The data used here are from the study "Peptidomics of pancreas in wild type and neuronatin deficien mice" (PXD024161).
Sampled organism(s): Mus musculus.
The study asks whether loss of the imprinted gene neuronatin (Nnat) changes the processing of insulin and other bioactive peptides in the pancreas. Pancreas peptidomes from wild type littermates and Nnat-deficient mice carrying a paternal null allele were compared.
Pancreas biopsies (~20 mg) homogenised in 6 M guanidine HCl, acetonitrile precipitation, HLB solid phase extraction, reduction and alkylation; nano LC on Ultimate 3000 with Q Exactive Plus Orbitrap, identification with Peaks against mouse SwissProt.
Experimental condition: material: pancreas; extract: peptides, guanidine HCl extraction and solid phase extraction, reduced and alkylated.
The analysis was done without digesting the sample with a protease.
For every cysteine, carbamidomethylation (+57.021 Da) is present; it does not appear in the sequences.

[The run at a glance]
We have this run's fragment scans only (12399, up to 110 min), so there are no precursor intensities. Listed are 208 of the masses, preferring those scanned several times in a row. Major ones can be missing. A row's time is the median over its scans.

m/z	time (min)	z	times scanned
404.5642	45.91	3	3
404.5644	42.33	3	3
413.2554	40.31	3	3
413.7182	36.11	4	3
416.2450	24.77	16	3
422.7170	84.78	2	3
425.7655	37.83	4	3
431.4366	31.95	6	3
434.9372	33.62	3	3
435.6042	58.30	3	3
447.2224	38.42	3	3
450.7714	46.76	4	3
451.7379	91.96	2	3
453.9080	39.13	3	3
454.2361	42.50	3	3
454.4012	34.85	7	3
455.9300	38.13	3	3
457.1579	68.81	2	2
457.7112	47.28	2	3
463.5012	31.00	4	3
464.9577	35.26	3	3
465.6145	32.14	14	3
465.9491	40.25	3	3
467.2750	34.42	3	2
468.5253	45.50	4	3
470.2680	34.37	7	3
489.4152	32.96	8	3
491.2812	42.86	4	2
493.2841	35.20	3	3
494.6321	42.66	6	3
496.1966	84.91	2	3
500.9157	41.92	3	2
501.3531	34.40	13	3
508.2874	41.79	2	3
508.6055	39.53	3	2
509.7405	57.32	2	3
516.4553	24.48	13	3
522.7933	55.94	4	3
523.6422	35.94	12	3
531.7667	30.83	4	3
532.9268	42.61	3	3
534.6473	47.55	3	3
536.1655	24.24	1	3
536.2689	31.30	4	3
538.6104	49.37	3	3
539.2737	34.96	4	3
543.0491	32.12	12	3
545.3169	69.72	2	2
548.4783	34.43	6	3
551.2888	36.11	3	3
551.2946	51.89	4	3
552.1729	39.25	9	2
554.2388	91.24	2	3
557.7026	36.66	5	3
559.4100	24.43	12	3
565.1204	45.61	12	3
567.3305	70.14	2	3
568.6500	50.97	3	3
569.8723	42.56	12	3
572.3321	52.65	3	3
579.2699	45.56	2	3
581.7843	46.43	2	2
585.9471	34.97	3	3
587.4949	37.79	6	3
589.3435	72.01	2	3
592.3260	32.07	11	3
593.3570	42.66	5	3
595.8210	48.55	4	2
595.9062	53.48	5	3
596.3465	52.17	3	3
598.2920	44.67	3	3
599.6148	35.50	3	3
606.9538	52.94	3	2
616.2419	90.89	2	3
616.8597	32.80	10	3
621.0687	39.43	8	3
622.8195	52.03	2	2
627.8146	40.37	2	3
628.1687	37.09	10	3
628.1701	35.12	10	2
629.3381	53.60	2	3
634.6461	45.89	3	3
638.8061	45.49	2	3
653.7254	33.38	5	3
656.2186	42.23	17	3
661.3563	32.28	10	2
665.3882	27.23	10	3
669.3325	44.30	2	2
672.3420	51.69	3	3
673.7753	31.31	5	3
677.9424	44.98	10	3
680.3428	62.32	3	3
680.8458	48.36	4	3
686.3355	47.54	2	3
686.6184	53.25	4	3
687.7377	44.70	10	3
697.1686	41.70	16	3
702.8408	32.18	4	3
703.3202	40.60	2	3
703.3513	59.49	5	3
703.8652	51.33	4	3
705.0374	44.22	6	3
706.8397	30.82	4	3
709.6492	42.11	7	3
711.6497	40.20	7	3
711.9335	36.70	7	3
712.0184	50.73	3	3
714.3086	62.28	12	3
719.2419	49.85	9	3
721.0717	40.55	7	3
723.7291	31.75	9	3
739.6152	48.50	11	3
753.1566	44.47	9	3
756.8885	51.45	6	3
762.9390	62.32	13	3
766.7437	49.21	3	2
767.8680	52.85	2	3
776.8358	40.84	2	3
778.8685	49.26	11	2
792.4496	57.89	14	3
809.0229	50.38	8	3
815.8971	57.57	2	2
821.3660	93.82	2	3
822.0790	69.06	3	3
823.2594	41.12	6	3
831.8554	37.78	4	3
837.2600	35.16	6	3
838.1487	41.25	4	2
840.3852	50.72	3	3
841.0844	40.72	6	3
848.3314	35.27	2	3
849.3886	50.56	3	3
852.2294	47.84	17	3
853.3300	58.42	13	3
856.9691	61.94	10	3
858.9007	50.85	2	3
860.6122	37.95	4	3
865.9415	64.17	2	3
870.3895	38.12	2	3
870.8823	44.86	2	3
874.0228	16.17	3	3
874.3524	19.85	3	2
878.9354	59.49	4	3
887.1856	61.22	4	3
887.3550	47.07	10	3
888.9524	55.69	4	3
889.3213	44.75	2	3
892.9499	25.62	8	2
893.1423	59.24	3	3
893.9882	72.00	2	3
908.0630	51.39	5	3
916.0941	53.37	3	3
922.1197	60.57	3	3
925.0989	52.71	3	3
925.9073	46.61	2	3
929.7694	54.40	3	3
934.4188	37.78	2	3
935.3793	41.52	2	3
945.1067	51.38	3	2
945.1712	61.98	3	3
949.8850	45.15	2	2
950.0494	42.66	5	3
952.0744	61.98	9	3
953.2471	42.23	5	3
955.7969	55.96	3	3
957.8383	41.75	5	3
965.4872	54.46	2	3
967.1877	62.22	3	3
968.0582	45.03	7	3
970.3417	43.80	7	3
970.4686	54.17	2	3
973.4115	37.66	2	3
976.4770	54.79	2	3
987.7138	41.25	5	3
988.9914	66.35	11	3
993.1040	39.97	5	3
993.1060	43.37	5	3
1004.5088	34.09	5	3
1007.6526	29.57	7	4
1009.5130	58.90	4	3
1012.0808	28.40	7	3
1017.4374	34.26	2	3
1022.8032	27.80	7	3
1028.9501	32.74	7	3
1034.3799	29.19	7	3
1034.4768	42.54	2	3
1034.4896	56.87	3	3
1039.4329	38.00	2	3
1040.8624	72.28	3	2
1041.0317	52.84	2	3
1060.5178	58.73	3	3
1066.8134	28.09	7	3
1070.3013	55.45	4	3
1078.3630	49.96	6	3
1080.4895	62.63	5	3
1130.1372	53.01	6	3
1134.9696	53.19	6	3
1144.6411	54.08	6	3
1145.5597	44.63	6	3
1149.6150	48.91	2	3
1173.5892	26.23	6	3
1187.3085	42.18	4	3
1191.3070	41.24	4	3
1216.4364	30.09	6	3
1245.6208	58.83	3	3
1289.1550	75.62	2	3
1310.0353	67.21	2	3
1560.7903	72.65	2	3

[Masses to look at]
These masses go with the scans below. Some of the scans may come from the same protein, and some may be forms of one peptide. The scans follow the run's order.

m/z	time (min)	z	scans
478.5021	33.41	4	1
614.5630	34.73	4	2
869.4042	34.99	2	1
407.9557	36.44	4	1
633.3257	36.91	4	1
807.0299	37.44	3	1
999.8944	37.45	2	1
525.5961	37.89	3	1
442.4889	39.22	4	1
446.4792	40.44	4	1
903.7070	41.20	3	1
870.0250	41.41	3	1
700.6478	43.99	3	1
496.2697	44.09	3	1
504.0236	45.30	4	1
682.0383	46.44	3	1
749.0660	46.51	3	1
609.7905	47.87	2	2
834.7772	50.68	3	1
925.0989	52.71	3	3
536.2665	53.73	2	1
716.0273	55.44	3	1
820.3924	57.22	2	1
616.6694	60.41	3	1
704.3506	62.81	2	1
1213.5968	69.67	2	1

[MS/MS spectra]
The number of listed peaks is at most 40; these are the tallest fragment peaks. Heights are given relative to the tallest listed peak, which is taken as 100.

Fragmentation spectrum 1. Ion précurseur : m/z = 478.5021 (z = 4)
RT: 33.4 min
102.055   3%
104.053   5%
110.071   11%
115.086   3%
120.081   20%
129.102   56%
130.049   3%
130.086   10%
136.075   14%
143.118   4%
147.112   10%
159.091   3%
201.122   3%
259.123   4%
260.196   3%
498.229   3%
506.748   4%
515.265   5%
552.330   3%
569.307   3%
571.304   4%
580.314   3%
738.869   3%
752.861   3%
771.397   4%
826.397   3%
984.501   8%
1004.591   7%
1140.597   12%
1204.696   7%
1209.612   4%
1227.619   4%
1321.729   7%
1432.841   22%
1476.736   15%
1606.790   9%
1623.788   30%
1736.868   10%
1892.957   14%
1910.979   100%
Explained peaks: 147.112 (y1), 260.196 (y2), 771.397 (y6), 498.229 (b4), 506.748 (b8 2+), 1140.597 (b9), 1227.619 (b10), 752.861 (b12 2+), 826.397 (b13 2+), 129.102 (y1-H2O), 130.086 (y1-NH3), 1209.612 (b10-H2O), 1910.979 (precursor), 102.055 (immonium E), 120.081 (immonium F), 136.075 (immonium Y), 159.091 (immonium W)
Rank 1: PREDRATWKSNYFLK
Probability correct: 99%
Alternatives: -

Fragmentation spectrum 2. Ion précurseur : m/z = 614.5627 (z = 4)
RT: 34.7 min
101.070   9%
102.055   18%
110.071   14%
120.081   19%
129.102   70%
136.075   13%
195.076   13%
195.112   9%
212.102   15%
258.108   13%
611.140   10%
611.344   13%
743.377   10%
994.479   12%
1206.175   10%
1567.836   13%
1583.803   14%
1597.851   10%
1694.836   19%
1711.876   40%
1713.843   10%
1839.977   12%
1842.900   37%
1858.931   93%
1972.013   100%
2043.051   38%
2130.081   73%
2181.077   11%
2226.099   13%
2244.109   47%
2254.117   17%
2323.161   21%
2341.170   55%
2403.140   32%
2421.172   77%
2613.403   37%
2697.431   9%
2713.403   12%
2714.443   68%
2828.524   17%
Explained peaks: 1711.876 (y15), 1858.931 (y16), 1972.013 (y17), 2043.051 (y18), 2130.081 (y19), 2244.109 (y20), 2341.170 (y21), 212.102 (b2), 258.108 (y2-H2O), 1694.836 (y15-NH3), 2226.099 (y20-H2O), 2323.161 (y21-H2O), 195.076 (b2-NH3), 101.070 (immonium Q), 102.055 (immonium E), 120.081 (immonium F)
Rank 1: NPNSAIFGGARPREEVVQKEQE
Probability correct: 90%
Alternatives: -

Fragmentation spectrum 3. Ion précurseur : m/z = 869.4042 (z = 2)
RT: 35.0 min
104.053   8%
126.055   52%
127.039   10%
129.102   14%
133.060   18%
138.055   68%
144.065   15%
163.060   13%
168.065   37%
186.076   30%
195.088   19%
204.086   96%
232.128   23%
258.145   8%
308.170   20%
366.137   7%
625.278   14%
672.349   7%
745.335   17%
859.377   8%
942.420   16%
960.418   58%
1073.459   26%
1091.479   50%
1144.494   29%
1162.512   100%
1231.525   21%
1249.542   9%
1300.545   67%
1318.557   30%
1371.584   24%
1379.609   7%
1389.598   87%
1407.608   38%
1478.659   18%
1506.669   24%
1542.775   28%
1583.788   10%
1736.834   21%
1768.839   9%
Explained peaks: 133.060 (y1), 232.128 (y2), 745.335 (b8), 859.377 (b9), 960.418 (b10), 1091.479 (b11), 1162.512 (b12), 1249.542 (b13), 625.278 (b13 2+), 1407.608 (b15), 1506.669 (b16), 942.420 (b10-H2O), 1073.459 (b11-H2O), 1144.494 (b12-H2O), 1231.525 (b13-H2O), 1318.557 (b14-H2O), 1389.598 (b15-H2O), 1379.609 (a15), 258.145 (int(SAV)), 104.053 (immonium M)
Rank 1: RGSGACGVNTMASSAVVN
Probability correct: 99%
Alternatives: -

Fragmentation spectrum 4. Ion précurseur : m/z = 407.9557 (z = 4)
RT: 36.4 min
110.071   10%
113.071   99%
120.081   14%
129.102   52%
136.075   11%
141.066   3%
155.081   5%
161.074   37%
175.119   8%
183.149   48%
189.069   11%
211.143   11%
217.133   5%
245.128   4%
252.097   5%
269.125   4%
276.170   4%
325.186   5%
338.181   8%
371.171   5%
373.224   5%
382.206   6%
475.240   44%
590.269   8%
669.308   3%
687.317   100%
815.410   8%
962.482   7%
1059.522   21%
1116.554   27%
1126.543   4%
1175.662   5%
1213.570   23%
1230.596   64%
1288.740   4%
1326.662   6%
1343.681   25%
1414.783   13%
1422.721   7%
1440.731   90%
Explained peaks: 175.119 (y1), 338.181 (y2), 475.240 (y3), 590.269 (y4), 687.317 (y5), 815.410 (y6), 962.482 (y7), 1059.522 (y8), 1116.554 (y9), 1230.596 (y10), 1343.681 (y11), 1440.731 (y12), 189.069 (b2), 669.308 (y5-H2O), 1213.570 (y10-NH3), 1326.662 (y11-NH3), 1422.721 (y12-H2O), 161.074 (a2), 155.081 (int(GP)), 183.149 (int(PI-CO)), 211.143 (int(PI)), 217.133 (int(PF-CO)), 245.128 (int(PF)), 269.125 (int(NGP)), 276.170 (int(FK)), 325.186 (int(PIN)), 373.224 (int(PFK)), 382.206 (int(PING)), 110.071 (immonium H), 120.081 (immonium F), 136.075 (immonium Y)
Rank 1: GMPINGPFKPDHYR
Probability correct: 99%
Alternatives: -

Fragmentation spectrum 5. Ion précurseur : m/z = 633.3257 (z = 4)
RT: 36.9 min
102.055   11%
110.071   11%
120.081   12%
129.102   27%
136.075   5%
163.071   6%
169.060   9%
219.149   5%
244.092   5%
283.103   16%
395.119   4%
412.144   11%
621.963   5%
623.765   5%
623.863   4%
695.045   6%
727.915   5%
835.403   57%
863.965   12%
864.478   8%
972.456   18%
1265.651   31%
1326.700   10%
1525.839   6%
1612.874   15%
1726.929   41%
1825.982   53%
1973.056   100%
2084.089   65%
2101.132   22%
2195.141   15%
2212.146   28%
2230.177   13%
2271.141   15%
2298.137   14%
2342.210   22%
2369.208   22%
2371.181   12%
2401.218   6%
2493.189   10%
Explained peaks: 835.403 (y7), 972.456 (y8), 1326.700 (y11), 727.915 (y12 2+), 1525.839 (y13), 1612.874 (y14), 1726.929 (y15), 863.965 (y15 2+), 1825.982 (y16), 1973.056 (y17), 2101.132 (y18), 2230.177 (y19), 2401.218 (y21), 2084.089 (y18-NH3), 2212.146 (y19-H2O), 169.060 (b2-H2O), 283.103 (b3-H2O), 412.144 (b4-H2O), 102.055 (a1), 244.092 (int(NE)), 110.071 (immonium H), 120.081 (immonium F)
Rank 1: EGNEQFVNSAKIIKHPNFNSRT
Probability correct: 99%
Alternatives: -

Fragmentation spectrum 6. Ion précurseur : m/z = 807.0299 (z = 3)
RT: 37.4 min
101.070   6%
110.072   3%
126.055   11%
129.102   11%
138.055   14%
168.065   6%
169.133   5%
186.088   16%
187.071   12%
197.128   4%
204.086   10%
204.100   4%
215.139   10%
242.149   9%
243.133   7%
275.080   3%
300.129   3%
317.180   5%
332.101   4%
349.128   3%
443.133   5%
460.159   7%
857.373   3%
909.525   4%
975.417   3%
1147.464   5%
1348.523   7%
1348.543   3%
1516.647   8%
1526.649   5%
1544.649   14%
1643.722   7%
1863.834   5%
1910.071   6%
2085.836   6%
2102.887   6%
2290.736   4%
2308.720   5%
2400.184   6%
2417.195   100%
Explained peaks: 204.100 (y2), 317.180 (y3), 243.133 (b2), 975.417 (b9), 1147.464 (b11), 1348.543 (b14), 1544.649 (b16), 1643.722 (b17), 2102.887 (b21), 186.088 (y2-H2O), 187.071 (y2-NH3), 1526.649 (b16-H2O), 2085.836 (b21-NH3), 215.139 (a2), 300.129 (int(NGQ)), 332.101 (int(CNG)), 460.159 (int(CNGQ)), 101.070 (immonium Q)
Rank 1: LEGGKDSCQGDSGGPVVCNGQLQG
Probability correct: 90%
Alternatives: -

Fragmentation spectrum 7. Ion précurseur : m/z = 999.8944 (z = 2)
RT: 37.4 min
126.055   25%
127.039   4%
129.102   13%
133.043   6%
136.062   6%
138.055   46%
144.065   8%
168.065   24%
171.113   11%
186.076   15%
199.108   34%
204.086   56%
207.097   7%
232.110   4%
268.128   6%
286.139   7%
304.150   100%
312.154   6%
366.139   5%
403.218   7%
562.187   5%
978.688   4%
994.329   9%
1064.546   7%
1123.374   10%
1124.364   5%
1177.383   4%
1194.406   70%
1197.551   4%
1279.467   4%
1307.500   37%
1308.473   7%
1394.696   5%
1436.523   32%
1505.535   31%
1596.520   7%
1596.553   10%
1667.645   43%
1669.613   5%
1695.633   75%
Explained peaks: 207.097 (y2), 304.150 (y3), 403.218 (y4), 994.329 (b8), 1123.374 (b9), 562.187 (b9 2+), 1194.406 (b10), 1307.500 (b11), 1436.523 (b12), 1596.553 (b13), 1695.633 (b14), 286.139 (y3-H2O), 1177.383 (b10-NH3), 1667.645 (a14), 171.113 (int(PT-CO)), 199.108 (int(PT)), 133.043 (immonium C(cam))
Rank 1: RCAGCCNDEALECVPTS
Probability correct: 99%
Alternatives: -

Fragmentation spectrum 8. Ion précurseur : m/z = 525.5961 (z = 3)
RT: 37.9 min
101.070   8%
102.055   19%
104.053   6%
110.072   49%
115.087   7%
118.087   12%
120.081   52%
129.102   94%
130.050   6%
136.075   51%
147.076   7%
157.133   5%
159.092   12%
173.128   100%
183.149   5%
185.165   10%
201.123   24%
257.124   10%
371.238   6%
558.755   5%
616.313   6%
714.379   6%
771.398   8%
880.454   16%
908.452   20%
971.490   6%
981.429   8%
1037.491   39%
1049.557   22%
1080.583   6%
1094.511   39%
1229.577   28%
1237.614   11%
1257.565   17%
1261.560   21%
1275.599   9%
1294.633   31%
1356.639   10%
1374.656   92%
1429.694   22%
Explained peaks: 118.087 (y1), 1261.560 (y10), 1374.656 (y11), 201.123 (b2), 971.490 (b8), 1237.614 (b10), 1294.633 (b11), 1356.639 (y11-H2O), 173.128 (a2), 102.055 (immonium E), 110.072 (immonium H), 136.075 (immonium Y)
Rank 1: SLINRNICHEGYV
Probability correct: 99%
Alternatives: -

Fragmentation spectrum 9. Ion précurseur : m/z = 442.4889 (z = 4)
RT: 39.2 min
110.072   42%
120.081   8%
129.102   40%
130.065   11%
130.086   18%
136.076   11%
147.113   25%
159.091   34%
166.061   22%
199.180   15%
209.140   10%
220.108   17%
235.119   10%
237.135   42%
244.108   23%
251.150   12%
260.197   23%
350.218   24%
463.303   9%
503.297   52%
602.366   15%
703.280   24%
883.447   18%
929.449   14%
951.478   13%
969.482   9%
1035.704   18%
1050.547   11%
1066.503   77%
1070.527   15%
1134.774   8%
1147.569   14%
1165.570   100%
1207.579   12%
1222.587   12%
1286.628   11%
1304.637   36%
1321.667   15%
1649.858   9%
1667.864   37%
Explained peaks: 147.113 (y1), 260.197 (y2), 503.297 (y4), 602.366 (y5), 969.482 (y8), 1070.527 (y9), 1207.579 (y10), 1304.637 (y11), 1667.864 (y14), 237.135 (b2), 350.218 (b3), 463.303 (b4), 1050.547 (b9), 1165.570 (b10), 1321.667 (b12), 129.102 (y1-H2O), 130.086 (y1-NH3), 1286.628 (y11-H2O), 1649.858 (y14-H2O), 1147.569 (b10-H2O), 209.140 (a2), 235.119 (int(PH)), 244.108 (int(GW)), 251.150 (int(HL)), 703.280 (int(PHTHDD)), 110.072 (immonium H), 159.091 (immonium W)
Rank 1: VHLLPHTHDDVGWLK
Probability correct: 99%
Alternatives: -

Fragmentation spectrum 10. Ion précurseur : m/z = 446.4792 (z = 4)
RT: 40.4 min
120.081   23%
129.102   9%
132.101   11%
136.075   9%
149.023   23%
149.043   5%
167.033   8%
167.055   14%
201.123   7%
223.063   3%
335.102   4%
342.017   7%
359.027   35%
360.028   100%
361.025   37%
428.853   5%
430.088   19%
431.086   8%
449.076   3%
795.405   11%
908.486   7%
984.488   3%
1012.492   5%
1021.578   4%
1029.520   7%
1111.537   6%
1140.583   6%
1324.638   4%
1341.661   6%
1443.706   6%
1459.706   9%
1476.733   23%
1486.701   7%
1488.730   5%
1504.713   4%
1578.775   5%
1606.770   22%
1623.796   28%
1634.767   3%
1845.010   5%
Explained peaks: 132.101 (y1), 1012.492 (b8), 1140.583 (b9), 1341.661 (b11), 1504.713 (b12), 1324.638 (b11-NH3), 1486.701 (b12-H2O), 1634.767 (b13-NH3), 1476.733 (a12), 120.081 (immonium F), 136.075 (immonium Y)
Rank 1: PREDRATWKSNYFL
Probability correct: 90%
Alternatives: -

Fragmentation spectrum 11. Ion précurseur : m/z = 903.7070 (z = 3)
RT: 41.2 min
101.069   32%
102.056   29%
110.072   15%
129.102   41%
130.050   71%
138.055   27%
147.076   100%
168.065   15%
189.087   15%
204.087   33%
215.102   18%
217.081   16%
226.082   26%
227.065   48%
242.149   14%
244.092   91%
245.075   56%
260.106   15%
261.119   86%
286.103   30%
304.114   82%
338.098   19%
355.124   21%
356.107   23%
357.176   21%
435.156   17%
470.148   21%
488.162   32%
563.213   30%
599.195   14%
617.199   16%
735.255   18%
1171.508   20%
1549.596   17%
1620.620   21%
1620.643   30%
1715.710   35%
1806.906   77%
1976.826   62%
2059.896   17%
Explained peaks: 147.076 (y1), 261.119 (y2), 189.087 (b2), 304.114 (b3), 435.156 (b4), 563.213 (b5), 735.255 (b7), 1549.596 (b14), 1620.643 (b15), 1976.826 (b18), 130.050 (y1-NH3), 244.092 (y2-NH3), 488.162 (y4-NH3), 617.199 (y5-NH3), 286.103 (b3-H2O), 1715.710 (b16-H2O), 215.102 (int(DV)), 217.081 (int(ED-CO)), 227.065 (int(ED-H2O)), 242.149 (int(LQ)), 245.075 (int(ED)), 260.106 (int(MQ)), 357.176 (int(LQD)), 102.056 (immonium E)
Rank 1: TSDMQGDGEEQNKEALQDVEDENQ
Probability correct: 90%
Alternatives: -

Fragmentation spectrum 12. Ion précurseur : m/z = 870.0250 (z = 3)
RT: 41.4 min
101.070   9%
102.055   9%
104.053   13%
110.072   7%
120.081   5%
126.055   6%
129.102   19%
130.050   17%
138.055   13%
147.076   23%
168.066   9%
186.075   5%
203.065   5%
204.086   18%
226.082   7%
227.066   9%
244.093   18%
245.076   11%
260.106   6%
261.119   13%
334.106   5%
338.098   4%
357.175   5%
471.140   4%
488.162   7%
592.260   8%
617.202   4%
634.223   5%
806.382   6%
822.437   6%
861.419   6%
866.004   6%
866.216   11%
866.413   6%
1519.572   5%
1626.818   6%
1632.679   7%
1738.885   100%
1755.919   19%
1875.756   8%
Compared with scan 11, this peptide measures about 101.05 Da lighter. The peaks in common include scan 11's y1 and y2. Moved by the same mass: scan 11's b3 to 203.065 (b2 here), b4 to 334.106 (b3 here), b18 to 1875.756 (b17 here).
Explained peaks: 147.076 (y1), 261.119 (y2), 203.065 (b2), 334.106 (b3), 1632.679 (b15), 1875.756 (b17), 130.050 (y1-NH3), 244.093 (y2-NH3), 488.162 (y4-NH3), 617.202 (y5-NH3), 357.175 (int(LQD)), 101.070 (immonium Q), 102.055 (immonium E), 104.053 (immonium M)
Rank 1: SDMQGDGEEQNKEALQDVEDENQ
Probability correct: 90%
Alternatives: -

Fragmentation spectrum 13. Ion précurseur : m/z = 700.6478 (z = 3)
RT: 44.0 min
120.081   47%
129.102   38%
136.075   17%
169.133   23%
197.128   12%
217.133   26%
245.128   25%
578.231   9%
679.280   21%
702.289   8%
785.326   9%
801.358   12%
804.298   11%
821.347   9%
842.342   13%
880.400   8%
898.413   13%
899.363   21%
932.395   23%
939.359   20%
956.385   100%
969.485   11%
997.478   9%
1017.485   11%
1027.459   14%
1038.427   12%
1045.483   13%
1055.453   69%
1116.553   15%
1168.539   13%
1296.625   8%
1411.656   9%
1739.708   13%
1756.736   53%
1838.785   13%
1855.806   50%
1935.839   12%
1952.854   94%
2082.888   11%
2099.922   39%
Explained peaks: 578.231 (y4), 679.280 (y5), 842.342 (y6), 899.363 (y7), 956.385 (y8), 1055.453 (y9), 1168.539 (y10), 1296.625 (y11), 1411.656 (y12), 1756.736 (y15), 1855.806 (y16), 1952.854 (y17), 245.128 (b2), 804.298 (b7), 932.395 (b8), 1045.483 (b9), 939.359 (y8-NH3), 1038.427 (y9-NH3), 1739.708 (y15-NH3), 1838.785 (y16-NH3), 1935.839 (y17-NH3), 1027.459 (b9-H2O), 217.133 (a2), 1017.485 (a9), 2099.922 (precursor), 169.133 (int(PV-CO)), 197.128 (int(PV)), 120.081 (immonium F), 136.075 (immonium Y)
Rank 1: FPVDDDDKIVGGYTCREN
Probability correct: 99%
Alternatives: -

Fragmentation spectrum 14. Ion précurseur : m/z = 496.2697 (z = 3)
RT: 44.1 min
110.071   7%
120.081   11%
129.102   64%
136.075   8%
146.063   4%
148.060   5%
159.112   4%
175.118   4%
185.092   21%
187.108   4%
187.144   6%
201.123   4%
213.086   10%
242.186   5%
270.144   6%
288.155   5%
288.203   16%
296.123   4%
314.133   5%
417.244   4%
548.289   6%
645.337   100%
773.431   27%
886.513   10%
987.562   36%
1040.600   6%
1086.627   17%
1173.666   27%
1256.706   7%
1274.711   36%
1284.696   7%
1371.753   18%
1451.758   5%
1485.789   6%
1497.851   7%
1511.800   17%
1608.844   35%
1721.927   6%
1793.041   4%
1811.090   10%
Explained peaks: 175.118 (y1), 288.203 (y2), 417.244 (y3), 548.289 (y4), 645.337 (y5), 773.431 (y6), 886.513 (y7), 987.562 (y8), 1086.627 (y9), 1173.666 (y10), 1274.711 (y11), 1371.753 (y12), 213.086 (b2), 314.133 (b3), 1256.706 (y11-H2O), 296.123 (b3-H2O), 185.092 (a2), 159.112 (int(SV-CO)), 187.108 (int(SV)), 201.123 (int(VT)), 242.186 (int(LK)), 270.144 (int(TSV-H2O)), 288.155 (int(TSV))
Rank 1: DPTSVTLKPMEIR
Probability correct: 99%
Alternatives: -

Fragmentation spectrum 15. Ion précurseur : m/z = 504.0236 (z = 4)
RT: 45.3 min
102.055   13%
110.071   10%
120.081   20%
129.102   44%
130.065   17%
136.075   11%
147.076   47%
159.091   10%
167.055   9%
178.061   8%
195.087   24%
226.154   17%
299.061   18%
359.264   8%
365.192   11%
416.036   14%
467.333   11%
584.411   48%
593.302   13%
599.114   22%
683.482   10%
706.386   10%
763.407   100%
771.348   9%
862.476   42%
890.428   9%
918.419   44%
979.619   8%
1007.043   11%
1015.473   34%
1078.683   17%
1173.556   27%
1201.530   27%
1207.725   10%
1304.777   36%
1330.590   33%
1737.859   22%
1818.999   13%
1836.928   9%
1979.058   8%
Explained peaks: 359.264 (y3), 584.411 (y5), 683.482 (y6), 1818.999 (y15), 195.087 (b2), 771.348 (b7), 918.419 (b8), 1015.473 (b9), 1330.590 (b11), 890.428 (a8), 1007.043 (precursor 2+), 467.333 (int(PKKL)), 102.055 (immonium E), 110.071 (immonium H), 120.081 (immonium F), 159.091 (immonium W)
Rank 1: GHFGRSEFPWEVPKKLV
Probability correct: 99%
Alternatives: -

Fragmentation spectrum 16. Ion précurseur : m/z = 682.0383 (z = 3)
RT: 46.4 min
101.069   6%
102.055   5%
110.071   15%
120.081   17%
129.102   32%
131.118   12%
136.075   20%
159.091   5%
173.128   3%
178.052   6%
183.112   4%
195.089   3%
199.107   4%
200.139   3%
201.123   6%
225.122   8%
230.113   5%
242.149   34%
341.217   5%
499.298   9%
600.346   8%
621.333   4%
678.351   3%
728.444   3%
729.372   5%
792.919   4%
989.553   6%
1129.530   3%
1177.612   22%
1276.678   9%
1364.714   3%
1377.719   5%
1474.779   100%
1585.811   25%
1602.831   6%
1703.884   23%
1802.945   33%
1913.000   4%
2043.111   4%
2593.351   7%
Explained peaks: 499.298 (y5), 600.346 (y6), 728.444 (y7), 989.553 (y9), 1177.612 (y11), 1276.678 (y12), 1377.719 (y13), 1474.779 (y14), 1602.831 (y15), 1703.884 (y16), 1802.945 (y17), 242.149 (b2), 341.217 (b3), 1585.811 (y15-NH3), 792.919 (y15-H2O 2+), 1913.000 (y18-H2O), 225.122 (b2-NH3), 173.128 (int(VT-CO)), 183.112 (int(VT-H2O)), 199.107 (int(PT)), 201.123 (int(VT)), 230.113 (int(TQ)), 120.081 (immonium F)
Rank 1: LQVTQPTVGMNFKTPRGAV
Probability correct: 99%
Alternatives: -

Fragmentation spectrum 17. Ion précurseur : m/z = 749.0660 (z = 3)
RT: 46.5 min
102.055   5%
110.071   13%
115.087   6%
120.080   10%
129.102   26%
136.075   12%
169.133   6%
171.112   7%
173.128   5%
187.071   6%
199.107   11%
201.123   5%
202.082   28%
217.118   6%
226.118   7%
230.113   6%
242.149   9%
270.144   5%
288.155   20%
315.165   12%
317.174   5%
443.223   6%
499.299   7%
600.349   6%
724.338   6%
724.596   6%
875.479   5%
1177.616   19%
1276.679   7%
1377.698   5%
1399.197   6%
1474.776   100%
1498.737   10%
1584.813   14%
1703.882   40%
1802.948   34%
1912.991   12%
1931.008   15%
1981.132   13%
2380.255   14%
Against scan 16, this peptide measures about 201.08 Da heavier. Shared peaks include scan 16's y5, y6, y11, y12, y14, y16 and y17. Shifted by that mass: that scan's b2 to 443.223 (b4 here).
Explained peaks: 499.299 (y5), 600.349 (y6), 1177.616 (y11), 1276.679 (y12), 1474.776 (y14), 1703.882 (y16), 1802.948 (y17), 1931.008 (y18), 202.082 (b2), 315.165 (b3), 443.223 (b4), 171.112 (y2-H2O), 1584.813 (y15-H2O), 1912.991 (y18-H2O), 173.128 (int(VT-CO)), 199.107 (int(PT)), 201.123 (int(VT)), 226.118 (int(QP)), 230.113 (int(TQ)), 242.149 (int(LQ)), 120.080 (immonium F)
Rank 1: SNLQVTQPTVGMNFKTPRGAV
Probability correct: 90%
Alternatives: -

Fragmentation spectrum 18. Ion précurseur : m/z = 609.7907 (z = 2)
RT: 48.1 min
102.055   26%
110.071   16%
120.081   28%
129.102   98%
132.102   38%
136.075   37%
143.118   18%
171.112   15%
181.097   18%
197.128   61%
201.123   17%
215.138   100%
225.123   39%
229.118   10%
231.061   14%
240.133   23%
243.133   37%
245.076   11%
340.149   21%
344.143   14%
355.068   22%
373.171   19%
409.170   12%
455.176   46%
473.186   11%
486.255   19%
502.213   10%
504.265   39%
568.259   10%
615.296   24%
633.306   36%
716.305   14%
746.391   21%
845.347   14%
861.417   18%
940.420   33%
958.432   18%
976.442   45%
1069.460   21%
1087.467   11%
Explained peaks: 132.102 (y1), 504.265 (y4), 633.306 (y5), 746.391 (y6), 861.417 (y7), 976.442 (y8), 243.133 (b2), 473.186 (b4), 958.432 (b8), 1087.467 (b9), 486.255 (y4-H2O), 615.296 (y5-H2O), 225.123 (b2-H2O), 340.149 (b3-H2O), 455.176 (b4-H2O), 568.259 (b5-H2O), 940.420 (b8-H2O), 1069.460 (b9-H2O), 102.055 (a1), 215.138 (a2), 201.123 (int(LD-CO)), 229.118 (int(LD)), 231.061 (int(DD)), 245.076 (int(DE)), 344.143 (int(LDD)), 373.171 (int(EKD)), 502.213 (int(EKDE))
Rank 1: ELDDLEKDEL
Probability correct: 99%
Alternatives: -

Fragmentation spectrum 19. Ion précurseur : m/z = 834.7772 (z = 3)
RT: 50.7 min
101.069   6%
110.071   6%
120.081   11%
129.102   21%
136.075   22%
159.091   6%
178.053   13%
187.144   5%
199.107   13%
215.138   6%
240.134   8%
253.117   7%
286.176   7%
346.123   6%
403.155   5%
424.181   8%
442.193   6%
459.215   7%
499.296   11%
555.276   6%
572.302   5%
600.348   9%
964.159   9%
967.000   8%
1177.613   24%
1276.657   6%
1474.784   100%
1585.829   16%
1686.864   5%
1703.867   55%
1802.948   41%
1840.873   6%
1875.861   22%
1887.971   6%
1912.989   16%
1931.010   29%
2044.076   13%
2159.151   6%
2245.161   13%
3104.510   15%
Against scan 17, this peptide measures about 257.13 Da heavier. Shared peaks include that scan's y5, y6, y11, y12, y14, y16, y17 and y18. Moved by the same mass: that scan's b2 to 459.215 (b5 here), b3 to 572.302 (b6 here).
Explained peaks: 499.296 (y5), 600.348 (y6), 1177.613 (y11), 1276.657 (y12), 1474.784 (y14), 1703.867 (y16), 1802.948 (y17), 1931.010 (y18), 2044.076 (y19), 2245.161 (y21), 459.215 (b5), 572.302 (b6), 1585.829 (y15-NH3), 1686.864 (y16-NH3), 1912.989 (y18-H2O), 240.134 (b3-H2O), 442.193 (b5-NH3), 555.276 (b6-NH3), 199.107 (int(PT)), 120.081 (immonium F)
Rank 1: GSLSNLQVTQPTVGMNFKTPRGAV
Probability correct: 90%
Alternatives: -

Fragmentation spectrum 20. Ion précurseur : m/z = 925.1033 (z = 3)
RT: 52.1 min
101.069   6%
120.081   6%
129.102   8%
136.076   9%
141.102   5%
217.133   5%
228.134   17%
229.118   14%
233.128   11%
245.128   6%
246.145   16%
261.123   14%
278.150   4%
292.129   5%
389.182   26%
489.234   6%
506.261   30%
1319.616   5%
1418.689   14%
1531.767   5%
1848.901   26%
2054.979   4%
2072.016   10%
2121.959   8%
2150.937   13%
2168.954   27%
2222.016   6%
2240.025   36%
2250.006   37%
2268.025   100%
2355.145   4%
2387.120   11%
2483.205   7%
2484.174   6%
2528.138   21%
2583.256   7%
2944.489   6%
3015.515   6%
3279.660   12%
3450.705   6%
Explained peaks: 246.145 (y2), 506.261 (y4), 245.128 (b2), 2168.954 (b19), 2268.025 (b20), 2528.138 (b22), 228.134 (y2-H2O), 229.118 (y2-NH3), 489.234 (y4-NH3), 2150.937 (b19-H2O), 2250.006 (b20-H2O), 217.133 (a2), 2240.025 (a20), 233.128 (int(PY-CO)), 261.123 (int(PY)), 292.129 (int(YQ)), 389.182 (int(PYQ)), 120.081 (immonium F), 136.076 (immonium Y)
Rank 1: FPVDDDDKIVGGYTCRENSVPYQV
Probability correct: 60%
Alternatives: something else (40%)

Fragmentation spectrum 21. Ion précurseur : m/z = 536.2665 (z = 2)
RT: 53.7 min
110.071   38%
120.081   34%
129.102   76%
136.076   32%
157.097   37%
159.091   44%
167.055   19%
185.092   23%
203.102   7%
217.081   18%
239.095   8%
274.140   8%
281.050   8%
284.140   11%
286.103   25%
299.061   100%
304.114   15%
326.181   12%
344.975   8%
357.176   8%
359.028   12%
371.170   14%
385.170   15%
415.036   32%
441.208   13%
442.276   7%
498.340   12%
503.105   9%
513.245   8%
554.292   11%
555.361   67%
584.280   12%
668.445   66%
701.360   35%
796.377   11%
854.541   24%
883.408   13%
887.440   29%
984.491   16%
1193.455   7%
Explained peaks: 326.181 (y3), 441.208 (y4), 554.292 (y5), 701.360 (y6), 887.440 (y7), 984.491 (y8), 185.092 (b2), 371.170 (b3), 883.408 (b7), 157.097 (a2), 513.245 (int(FIDH)), 796.377 (int(PWFIDH)), 110.071 (immonium H), 120.081 (immonium F), 159.091 (immonium W)
Rank 1: SPWFIDHAV
Probability correct: 99%
Alternatives: -

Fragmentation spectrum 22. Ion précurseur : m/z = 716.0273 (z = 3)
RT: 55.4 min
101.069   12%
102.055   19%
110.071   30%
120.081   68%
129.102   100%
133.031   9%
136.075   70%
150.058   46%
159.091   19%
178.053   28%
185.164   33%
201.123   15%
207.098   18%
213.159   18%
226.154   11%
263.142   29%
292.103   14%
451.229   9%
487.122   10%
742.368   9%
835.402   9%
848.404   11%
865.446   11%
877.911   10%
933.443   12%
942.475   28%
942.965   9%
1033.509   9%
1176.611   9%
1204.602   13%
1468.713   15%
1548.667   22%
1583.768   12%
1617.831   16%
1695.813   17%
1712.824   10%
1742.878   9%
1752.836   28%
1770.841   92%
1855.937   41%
Explained peaks: 150.058 (y1), 263.142 (y2), 213.159 (b2), 1468.713 (b12), 1770.841 (b16), 942.475 (b17 2+), 1695.813 (b15-H2O), 848.404 (b15-H2O 2+), 1752.836 (b16-H2O), 185.164 (a2), 102.055 (immonium E), 120.081 (immonium F), 136.075 (immonium Y)
Rank 1: VIENKYMRATFDSGTGLLM
Probability correct: 90%
Alternatives: -

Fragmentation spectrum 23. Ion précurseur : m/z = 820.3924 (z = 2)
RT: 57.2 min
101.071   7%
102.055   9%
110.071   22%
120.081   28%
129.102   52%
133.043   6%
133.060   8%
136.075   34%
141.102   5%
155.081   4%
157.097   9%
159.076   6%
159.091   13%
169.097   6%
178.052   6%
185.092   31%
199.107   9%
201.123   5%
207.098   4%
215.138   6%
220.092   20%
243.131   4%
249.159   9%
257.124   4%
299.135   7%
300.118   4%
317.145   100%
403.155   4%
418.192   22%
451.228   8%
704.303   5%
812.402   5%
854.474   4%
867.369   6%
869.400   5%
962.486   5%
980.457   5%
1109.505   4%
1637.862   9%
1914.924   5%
Explained peaks: 133.060 (y1), 220.092 (y2), 317.145 (y3), 418.192 (y4), 867.369 (b8), 980.457 (b9), 1109.505 (b10), 299.135 (y3-H2O), 300.118 (y3-NH3), 249.159 (a2), 157.097 (int(PS-CO)), 185.092 (int(PS)), 199.107 (int(TP)), 215.138 (int(LT)), 243.131 (int(IE)), 102.055 (immonium E), 136.075 (immonium Y)
Rank 1: LYSSSDDVIELTPSN
Probability correct: 99%
Alternatives: -

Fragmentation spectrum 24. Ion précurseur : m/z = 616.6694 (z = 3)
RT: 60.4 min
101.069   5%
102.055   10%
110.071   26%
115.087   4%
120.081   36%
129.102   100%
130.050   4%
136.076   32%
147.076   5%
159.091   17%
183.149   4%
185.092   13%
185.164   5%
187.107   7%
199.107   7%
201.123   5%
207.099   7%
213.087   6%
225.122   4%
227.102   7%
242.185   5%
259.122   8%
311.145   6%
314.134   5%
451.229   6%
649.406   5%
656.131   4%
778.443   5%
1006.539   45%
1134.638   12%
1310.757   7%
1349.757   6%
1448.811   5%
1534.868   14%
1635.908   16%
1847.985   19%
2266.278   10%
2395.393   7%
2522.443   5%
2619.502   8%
Against scan 14, the neutral mass is about 361.20 Da heavier. Recurring here: that scan's b2 and b3. Shifted by that mass: scan 14's y2 to 649.406 (y5 here), y3 to 778.443 (y6 here), y5 to 1006.539 (y8 here), y6 to 1134.638 (y9 here), y10 to 1534.868 (y13 here).
Explained peaks: 649.406 (y5), 778.443 (y6), 1006.539 (y8), 1134.638 (y9), 1534.868 (y13), 1635.908 (y14), 213.087 (b2), 314.134 (b3), 185.092 (a2), 1847.985 (precursor), 102.055 (immonium E), 120.081 (immonium F)
Rank 1: DPTSVTLKPMEIRTFL
Probability correct: 90%
Alternatives: -

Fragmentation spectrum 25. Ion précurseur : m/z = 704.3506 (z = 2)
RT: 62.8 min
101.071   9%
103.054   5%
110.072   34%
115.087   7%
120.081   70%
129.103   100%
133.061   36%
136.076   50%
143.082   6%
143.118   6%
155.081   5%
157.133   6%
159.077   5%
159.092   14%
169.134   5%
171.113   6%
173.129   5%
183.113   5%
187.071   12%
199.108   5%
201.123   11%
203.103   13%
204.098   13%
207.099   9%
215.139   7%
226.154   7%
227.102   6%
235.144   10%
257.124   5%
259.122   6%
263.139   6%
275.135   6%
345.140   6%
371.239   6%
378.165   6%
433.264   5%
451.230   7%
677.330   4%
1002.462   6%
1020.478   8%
Explained peaks: 133.061 (y1), 204.098 (y2), 275.135 (y3), 263.139 (b2), 378.165 (b3), 677.330 (b5), 1020.478 (b8), 187.071 (y2-NH3), 257.124 (y3-H2O), 1002.462 (b8-H2O), 235.144 (a2), 101.071 (immonium Q), 136.076 (immonium Y), 159.092 (immonium W)
Rank 1: YVDWIQNTIAAN
Probability correct: 99%
Alternatives: -

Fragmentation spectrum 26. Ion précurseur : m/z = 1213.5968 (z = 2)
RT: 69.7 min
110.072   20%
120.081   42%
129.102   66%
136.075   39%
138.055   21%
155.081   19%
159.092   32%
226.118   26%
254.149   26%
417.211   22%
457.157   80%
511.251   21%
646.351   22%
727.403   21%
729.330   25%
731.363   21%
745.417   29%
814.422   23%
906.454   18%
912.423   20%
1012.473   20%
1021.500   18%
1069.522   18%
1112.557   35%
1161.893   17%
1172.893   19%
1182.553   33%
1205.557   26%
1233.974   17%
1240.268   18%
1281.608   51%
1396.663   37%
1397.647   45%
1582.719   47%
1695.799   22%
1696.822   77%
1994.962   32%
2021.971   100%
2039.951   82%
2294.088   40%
Against scan 25, this peptide measures about 1018.49 Da heavier. Moved by the same mass: that scan's b2 to 1281.608 (b11 here), b3 to 1396.663 (b12 here), b5 to 1695.799 (b14 here).
Explained peaks: 731.363 (y7), 155.081 (b2), 254.149 (b3), 417.211 (b4), 646.351 (b6), 745.417 (b7), 1182.553 (b10), 1281.608 (b11), 1396.663 (b12), 1582.719 (b13), 1695.799 (b14), 912.423 (b15 2+), 2294.088 (b20), 727.403 (b7-H2O), 136.075 (immonium Y), 159.092 (immonium W)
Rank 1: PGVYTKVCNYVDWIQNTIAAN
Probability correct: 99%
Alternatives: -

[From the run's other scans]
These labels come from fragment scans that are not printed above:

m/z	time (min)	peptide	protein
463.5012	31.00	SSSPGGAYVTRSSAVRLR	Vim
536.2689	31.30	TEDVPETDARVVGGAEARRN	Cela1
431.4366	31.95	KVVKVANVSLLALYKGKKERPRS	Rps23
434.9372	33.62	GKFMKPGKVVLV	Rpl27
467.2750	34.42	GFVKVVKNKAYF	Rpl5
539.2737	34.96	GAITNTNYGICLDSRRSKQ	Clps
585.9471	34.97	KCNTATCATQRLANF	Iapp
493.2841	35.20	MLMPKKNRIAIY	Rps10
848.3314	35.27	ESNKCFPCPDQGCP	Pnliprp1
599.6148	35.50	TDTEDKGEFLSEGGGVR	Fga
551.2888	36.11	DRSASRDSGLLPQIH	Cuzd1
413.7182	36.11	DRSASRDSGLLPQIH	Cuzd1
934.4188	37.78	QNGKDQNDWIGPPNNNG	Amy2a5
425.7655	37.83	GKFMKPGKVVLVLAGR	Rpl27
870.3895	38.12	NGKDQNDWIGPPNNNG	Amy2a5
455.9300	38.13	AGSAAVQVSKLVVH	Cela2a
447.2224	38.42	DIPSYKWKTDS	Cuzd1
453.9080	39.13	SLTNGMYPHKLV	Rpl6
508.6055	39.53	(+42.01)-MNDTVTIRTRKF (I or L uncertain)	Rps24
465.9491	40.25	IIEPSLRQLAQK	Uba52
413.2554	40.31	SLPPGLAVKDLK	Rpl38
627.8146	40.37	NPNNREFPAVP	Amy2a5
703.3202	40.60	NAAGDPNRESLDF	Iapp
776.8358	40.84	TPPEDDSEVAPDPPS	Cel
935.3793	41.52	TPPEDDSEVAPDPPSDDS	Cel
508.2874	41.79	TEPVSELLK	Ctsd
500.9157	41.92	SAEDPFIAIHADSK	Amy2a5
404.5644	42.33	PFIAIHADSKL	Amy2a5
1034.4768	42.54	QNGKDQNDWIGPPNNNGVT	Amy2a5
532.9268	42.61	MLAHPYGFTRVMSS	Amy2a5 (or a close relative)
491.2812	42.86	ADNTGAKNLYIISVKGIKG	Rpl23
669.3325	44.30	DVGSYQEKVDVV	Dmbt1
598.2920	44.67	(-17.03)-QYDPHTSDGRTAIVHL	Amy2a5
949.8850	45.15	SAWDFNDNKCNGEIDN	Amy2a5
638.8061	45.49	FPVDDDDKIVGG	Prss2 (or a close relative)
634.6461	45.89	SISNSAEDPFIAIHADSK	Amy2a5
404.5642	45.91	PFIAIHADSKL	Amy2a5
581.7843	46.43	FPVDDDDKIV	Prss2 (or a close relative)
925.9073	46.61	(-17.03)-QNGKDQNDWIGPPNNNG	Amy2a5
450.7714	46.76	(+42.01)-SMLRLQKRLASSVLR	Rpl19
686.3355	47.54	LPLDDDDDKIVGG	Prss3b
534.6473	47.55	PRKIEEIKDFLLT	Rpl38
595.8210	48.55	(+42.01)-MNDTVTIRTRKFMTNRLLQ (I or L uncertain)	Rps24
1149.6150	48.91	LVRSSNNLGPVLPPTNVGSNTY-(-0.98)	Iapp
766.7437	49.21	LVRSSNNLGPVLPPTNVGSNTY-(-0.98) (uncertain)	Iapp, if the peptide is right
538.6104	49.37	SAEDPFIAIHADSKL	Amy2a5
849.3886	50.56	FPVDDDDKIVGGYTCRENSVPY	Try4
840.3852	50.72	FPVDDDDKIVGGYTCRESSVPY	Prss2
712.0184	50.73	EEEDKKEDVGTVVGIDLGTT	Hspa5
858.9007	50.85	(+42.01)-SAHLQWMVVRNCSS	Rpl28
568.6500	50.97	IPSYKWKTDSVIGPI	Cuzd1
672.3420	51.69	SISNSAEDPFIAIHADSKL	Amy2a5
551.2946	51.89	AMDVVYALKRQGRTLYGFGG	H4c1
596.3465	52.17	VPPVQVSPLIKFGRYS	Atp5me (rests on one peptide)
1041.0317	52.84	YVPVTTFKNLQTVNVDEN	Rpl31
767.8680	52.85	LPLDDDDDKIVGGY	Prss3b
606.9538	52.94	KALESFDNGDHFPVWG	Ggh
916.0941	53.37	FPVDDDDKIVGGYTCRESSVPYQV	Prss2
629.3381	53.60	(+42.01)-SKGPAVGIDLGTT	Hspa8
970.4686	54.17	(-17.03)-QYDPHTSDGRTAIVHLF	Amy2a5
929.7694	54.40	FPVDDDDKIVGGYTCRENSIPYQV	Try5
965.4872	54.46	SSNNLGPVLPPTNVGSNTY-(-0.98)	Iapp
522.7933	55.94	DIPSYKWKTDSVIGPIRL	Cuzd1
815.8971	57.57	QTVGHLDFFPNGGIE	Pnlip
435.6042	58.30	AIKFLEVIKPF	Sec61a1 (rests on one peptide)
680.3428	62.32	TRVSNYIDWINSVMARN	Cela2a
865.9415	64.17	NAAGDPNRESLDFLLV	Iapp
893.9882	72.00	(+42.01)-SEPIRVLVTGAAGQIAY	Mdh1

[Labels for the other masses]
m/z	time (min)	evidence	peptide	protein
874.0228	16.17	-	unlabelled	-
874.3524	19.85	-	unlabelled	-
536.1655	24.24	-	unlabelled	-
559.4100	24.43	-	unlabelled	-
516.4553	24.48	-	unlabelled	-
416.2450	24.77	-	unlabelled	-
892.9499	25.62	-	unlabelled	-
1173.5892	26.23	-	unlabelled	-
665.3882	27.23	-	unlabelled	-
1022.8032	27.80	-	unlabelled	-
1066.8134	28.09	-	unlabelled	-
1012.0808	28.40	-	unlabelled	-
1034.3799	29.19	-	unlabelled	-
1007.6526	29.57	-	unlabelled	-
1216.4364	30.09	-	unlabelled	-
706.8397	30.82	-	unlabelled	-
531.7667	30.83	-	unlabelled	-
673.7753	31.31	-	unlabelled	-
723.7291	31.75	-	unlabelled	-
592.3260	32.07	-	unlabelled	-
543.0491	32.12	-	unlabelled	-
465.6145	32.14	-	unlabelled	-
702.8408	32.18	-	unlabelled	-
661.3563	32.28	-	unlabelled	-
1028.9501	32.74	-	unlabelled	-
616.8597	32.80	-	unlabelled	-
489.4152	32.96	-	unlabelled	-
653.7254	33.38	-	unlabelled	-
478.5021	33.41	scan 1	PREDRATWKSNYFLK	Rplp0
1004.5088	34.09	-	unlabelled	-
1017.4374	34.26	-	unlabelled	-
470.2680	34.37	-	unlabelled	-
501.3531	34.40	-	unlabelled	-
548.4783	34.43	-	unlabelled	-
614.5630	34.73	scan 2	NPNSAIFGGARPREEVVQKEQE	Eif4h
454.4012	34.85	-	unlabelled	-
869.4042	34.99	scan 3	RGSGACGVNTMASSAVVN	Ctsf
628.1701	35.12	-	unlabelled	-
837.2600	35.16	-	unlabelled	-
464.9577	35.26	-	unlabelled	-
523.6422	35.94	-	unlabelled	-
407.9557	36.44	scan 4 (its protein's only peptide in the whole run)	GMPINGPFKPDHYR	Ahcy (rests on one peptide)
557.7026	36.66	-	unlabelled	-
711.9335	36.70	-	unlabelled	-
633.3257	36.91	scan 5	EGNEQFVNSAKIIKHPNFNSRT	Try4 (or a close relative)
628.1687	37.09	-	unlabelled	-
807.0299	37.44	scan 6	LEGGKDSCQGDSGGPVVCNGQLQG	Try4 (or a close relative)
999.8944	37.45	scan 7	RCAGCCNDEALECVPTS	Vegfa
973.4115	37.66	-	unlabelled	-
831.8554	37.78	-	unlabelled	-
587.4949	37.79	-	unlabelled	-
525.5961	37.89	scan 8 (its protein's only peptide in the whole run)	SLINRNICHEGYV	Grpr (rests on one peptide)
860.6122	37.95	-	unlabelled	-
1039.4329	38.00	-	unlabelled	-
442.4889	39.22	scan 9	VHLLPHTHDDVGWLK	Man2b1
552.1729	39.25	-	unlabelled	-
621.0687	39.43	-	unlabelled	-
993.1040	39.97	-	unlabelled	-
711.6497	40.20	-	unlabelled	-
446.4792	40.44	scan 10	PREDRATWKSNYFL	Rplp0
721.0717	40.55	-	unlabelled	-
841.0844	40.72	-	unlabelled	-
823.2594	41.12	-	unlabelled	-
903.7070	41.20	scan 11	TSDMQGDGEEQNKEALQDVEDENQ	Ywhae
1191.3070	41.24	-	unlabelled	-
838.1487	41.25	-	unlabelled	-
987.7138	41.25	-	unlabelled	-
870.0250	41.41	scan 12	SDMQGDGEEQNKEALQDVEDENQ	Ywhae
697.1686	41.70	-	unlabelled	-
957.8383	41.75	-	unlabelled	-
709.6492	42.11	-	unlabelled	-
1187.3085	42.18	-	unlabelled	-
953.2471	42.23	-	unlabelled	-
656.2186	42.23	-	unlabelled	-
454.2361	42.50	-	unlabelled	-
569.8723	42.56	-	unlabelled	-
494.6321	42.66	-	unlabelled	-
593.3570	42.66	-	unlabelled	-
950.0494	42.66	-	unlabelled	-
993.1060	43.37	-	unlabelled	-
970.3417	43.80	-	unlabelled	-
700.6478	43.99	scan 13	FPVDDDDKIVGGYTCREN	Try4 (or a close relative)
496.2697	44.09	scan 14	DPTSVTLKPMEIR	Man2b1
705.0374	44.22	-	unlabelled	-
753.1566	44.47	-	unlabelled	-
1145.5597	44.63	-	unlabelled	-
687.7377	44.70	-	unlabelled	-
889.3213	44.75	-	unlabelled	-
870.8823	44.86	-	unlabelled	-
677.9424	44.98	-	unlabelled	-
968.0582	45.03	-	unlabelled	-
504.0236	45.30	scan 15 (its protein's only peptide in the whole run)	GHFGRSEFPWEVPKKLV	Mat1a (rests on one peptide)
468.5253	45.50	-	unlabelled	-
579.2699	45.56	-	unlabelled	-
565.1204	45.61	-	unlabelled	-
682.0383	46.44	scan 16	LQVTQPTVGMNFKTPRGAV	Rps17
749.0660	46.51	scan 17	SNLQVTQPTVGMNFKTPRGAV	Rps17
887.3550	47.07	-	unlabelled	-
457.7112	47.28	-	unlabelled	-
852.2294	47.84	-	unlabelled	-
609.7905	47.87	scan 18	ELDDLEKDEL	Pdia6
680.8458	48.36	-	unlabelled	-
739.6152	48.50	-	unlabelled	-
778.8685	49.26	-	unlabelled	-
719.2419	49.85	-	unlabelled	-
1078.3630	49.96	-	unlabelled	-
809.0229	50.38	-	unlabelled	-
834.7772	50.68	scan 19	GSLSNLQVTQPTVGMNFKTPRGAV	Rps17
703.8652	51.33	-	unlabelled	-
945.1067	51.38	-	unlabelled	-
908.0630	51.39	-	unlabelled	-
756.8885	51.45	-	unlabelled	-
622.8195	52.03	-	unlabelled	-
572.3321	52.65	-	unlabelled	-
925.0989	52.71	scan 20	FPVDDDDKIVGGYTCRENSVPYQV (uncertain)	Try4, if the peptide is right
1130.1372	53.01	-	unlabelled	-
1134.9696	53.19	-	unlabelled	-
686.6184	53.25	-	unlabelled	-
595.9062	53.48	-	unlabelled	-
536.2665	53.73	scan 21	SPWFIDHAV	Ctsf
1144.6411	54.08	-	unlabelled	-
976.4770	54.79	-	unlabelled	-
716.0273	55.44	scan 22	VIENKYMRATFDSGTGLLM	Man2b1
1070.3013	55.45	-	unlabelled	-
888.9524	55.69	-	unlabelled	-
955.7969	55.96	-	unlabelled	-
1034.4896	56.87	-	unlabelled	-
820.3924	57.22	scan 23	LYSSSDDVIELTPSN	Pdia6
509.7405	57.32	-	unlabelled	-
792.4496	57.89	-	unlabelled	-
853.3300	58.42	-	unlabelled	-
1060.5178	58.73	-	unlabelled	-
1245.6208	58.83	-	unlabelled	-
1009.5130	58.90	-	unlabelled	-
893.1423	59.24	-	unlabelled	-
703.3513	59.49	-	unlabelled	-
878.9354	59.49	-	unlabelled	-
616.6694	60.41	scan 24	DPTSVTLKPMEIRTFL	Man2b1
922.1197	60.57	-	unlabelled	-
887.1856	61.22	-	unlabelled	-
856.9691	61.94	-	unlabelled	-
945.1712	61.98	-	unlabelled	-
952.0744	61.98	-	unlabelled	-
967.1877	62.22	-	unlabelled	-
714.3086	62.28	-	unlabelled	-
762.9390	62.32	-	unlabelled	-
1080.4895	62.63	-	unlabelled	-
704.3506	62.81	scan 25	YVDWIQNTIAAN	Try4
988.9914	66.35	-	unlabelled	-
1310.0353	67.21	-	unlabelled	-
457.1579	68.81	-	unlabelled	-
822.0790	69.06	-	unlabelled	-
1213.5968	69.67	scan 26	PGVYTKVCNYVDWIQNTIAAN	Try4
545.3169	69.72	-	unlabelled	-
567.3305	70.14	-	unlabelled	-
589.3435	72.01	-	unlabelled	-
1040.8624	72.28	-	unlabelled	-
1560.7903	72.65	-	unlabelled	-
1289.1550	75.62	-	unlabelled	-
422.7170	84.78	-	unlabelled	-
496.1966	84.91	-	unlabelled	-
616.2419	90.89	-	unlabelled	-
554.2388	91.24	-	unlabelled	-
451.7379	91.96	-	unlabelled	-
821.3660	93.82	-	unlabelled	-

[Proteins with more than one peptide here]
- Scans 1 and 10: 2 peptides of Large ribosomal subunit protein uL10 (Rplp0, P14869). These scans cover residues 2-16 of its 317 residues.
- Scans 3 and 21: 2 peptides of Cathepsin F (Ctsf, Q9R013). These scans cover residues 403-411 and 445-462 of its 462 residues.
- Scans 5, 6, 13, 25 and 26: 5 peptides of Trypsin-4 (Try4, Q9R0T7). These scans cover residues 16-33, 82-103, 189-212 and 226-246 of its 246 residues. 3 of the peptides could also come from a close relative. Scan 20 may belong here too.
- Scans 9, 14, 22 and 24: 4 peptides of Lysosomal alpha-mannosidase (Man2b1, O09159). These scans cover residues 65-79, 607-625 and 987-1002 of its 1013 residues.
- Scans 11 and 12: 2 peptides of 14-3-3 protein epsilon (Ywhae, P62259). These scans cover residues 232-255 of its 255 residues.
- Scans 16, 17 and 19: 3 peptides of Small ribosomal subunit protein eS17 (Rps17, P63276). These scans cover residues 112-135 of its 135 residues.
- Scans 18 and 23: 2 peptides of Protein disulfide-isomerase A6 (Pdia6, Q922R8). These scans cover residues 20-34 and 431-440 of its 440 residues.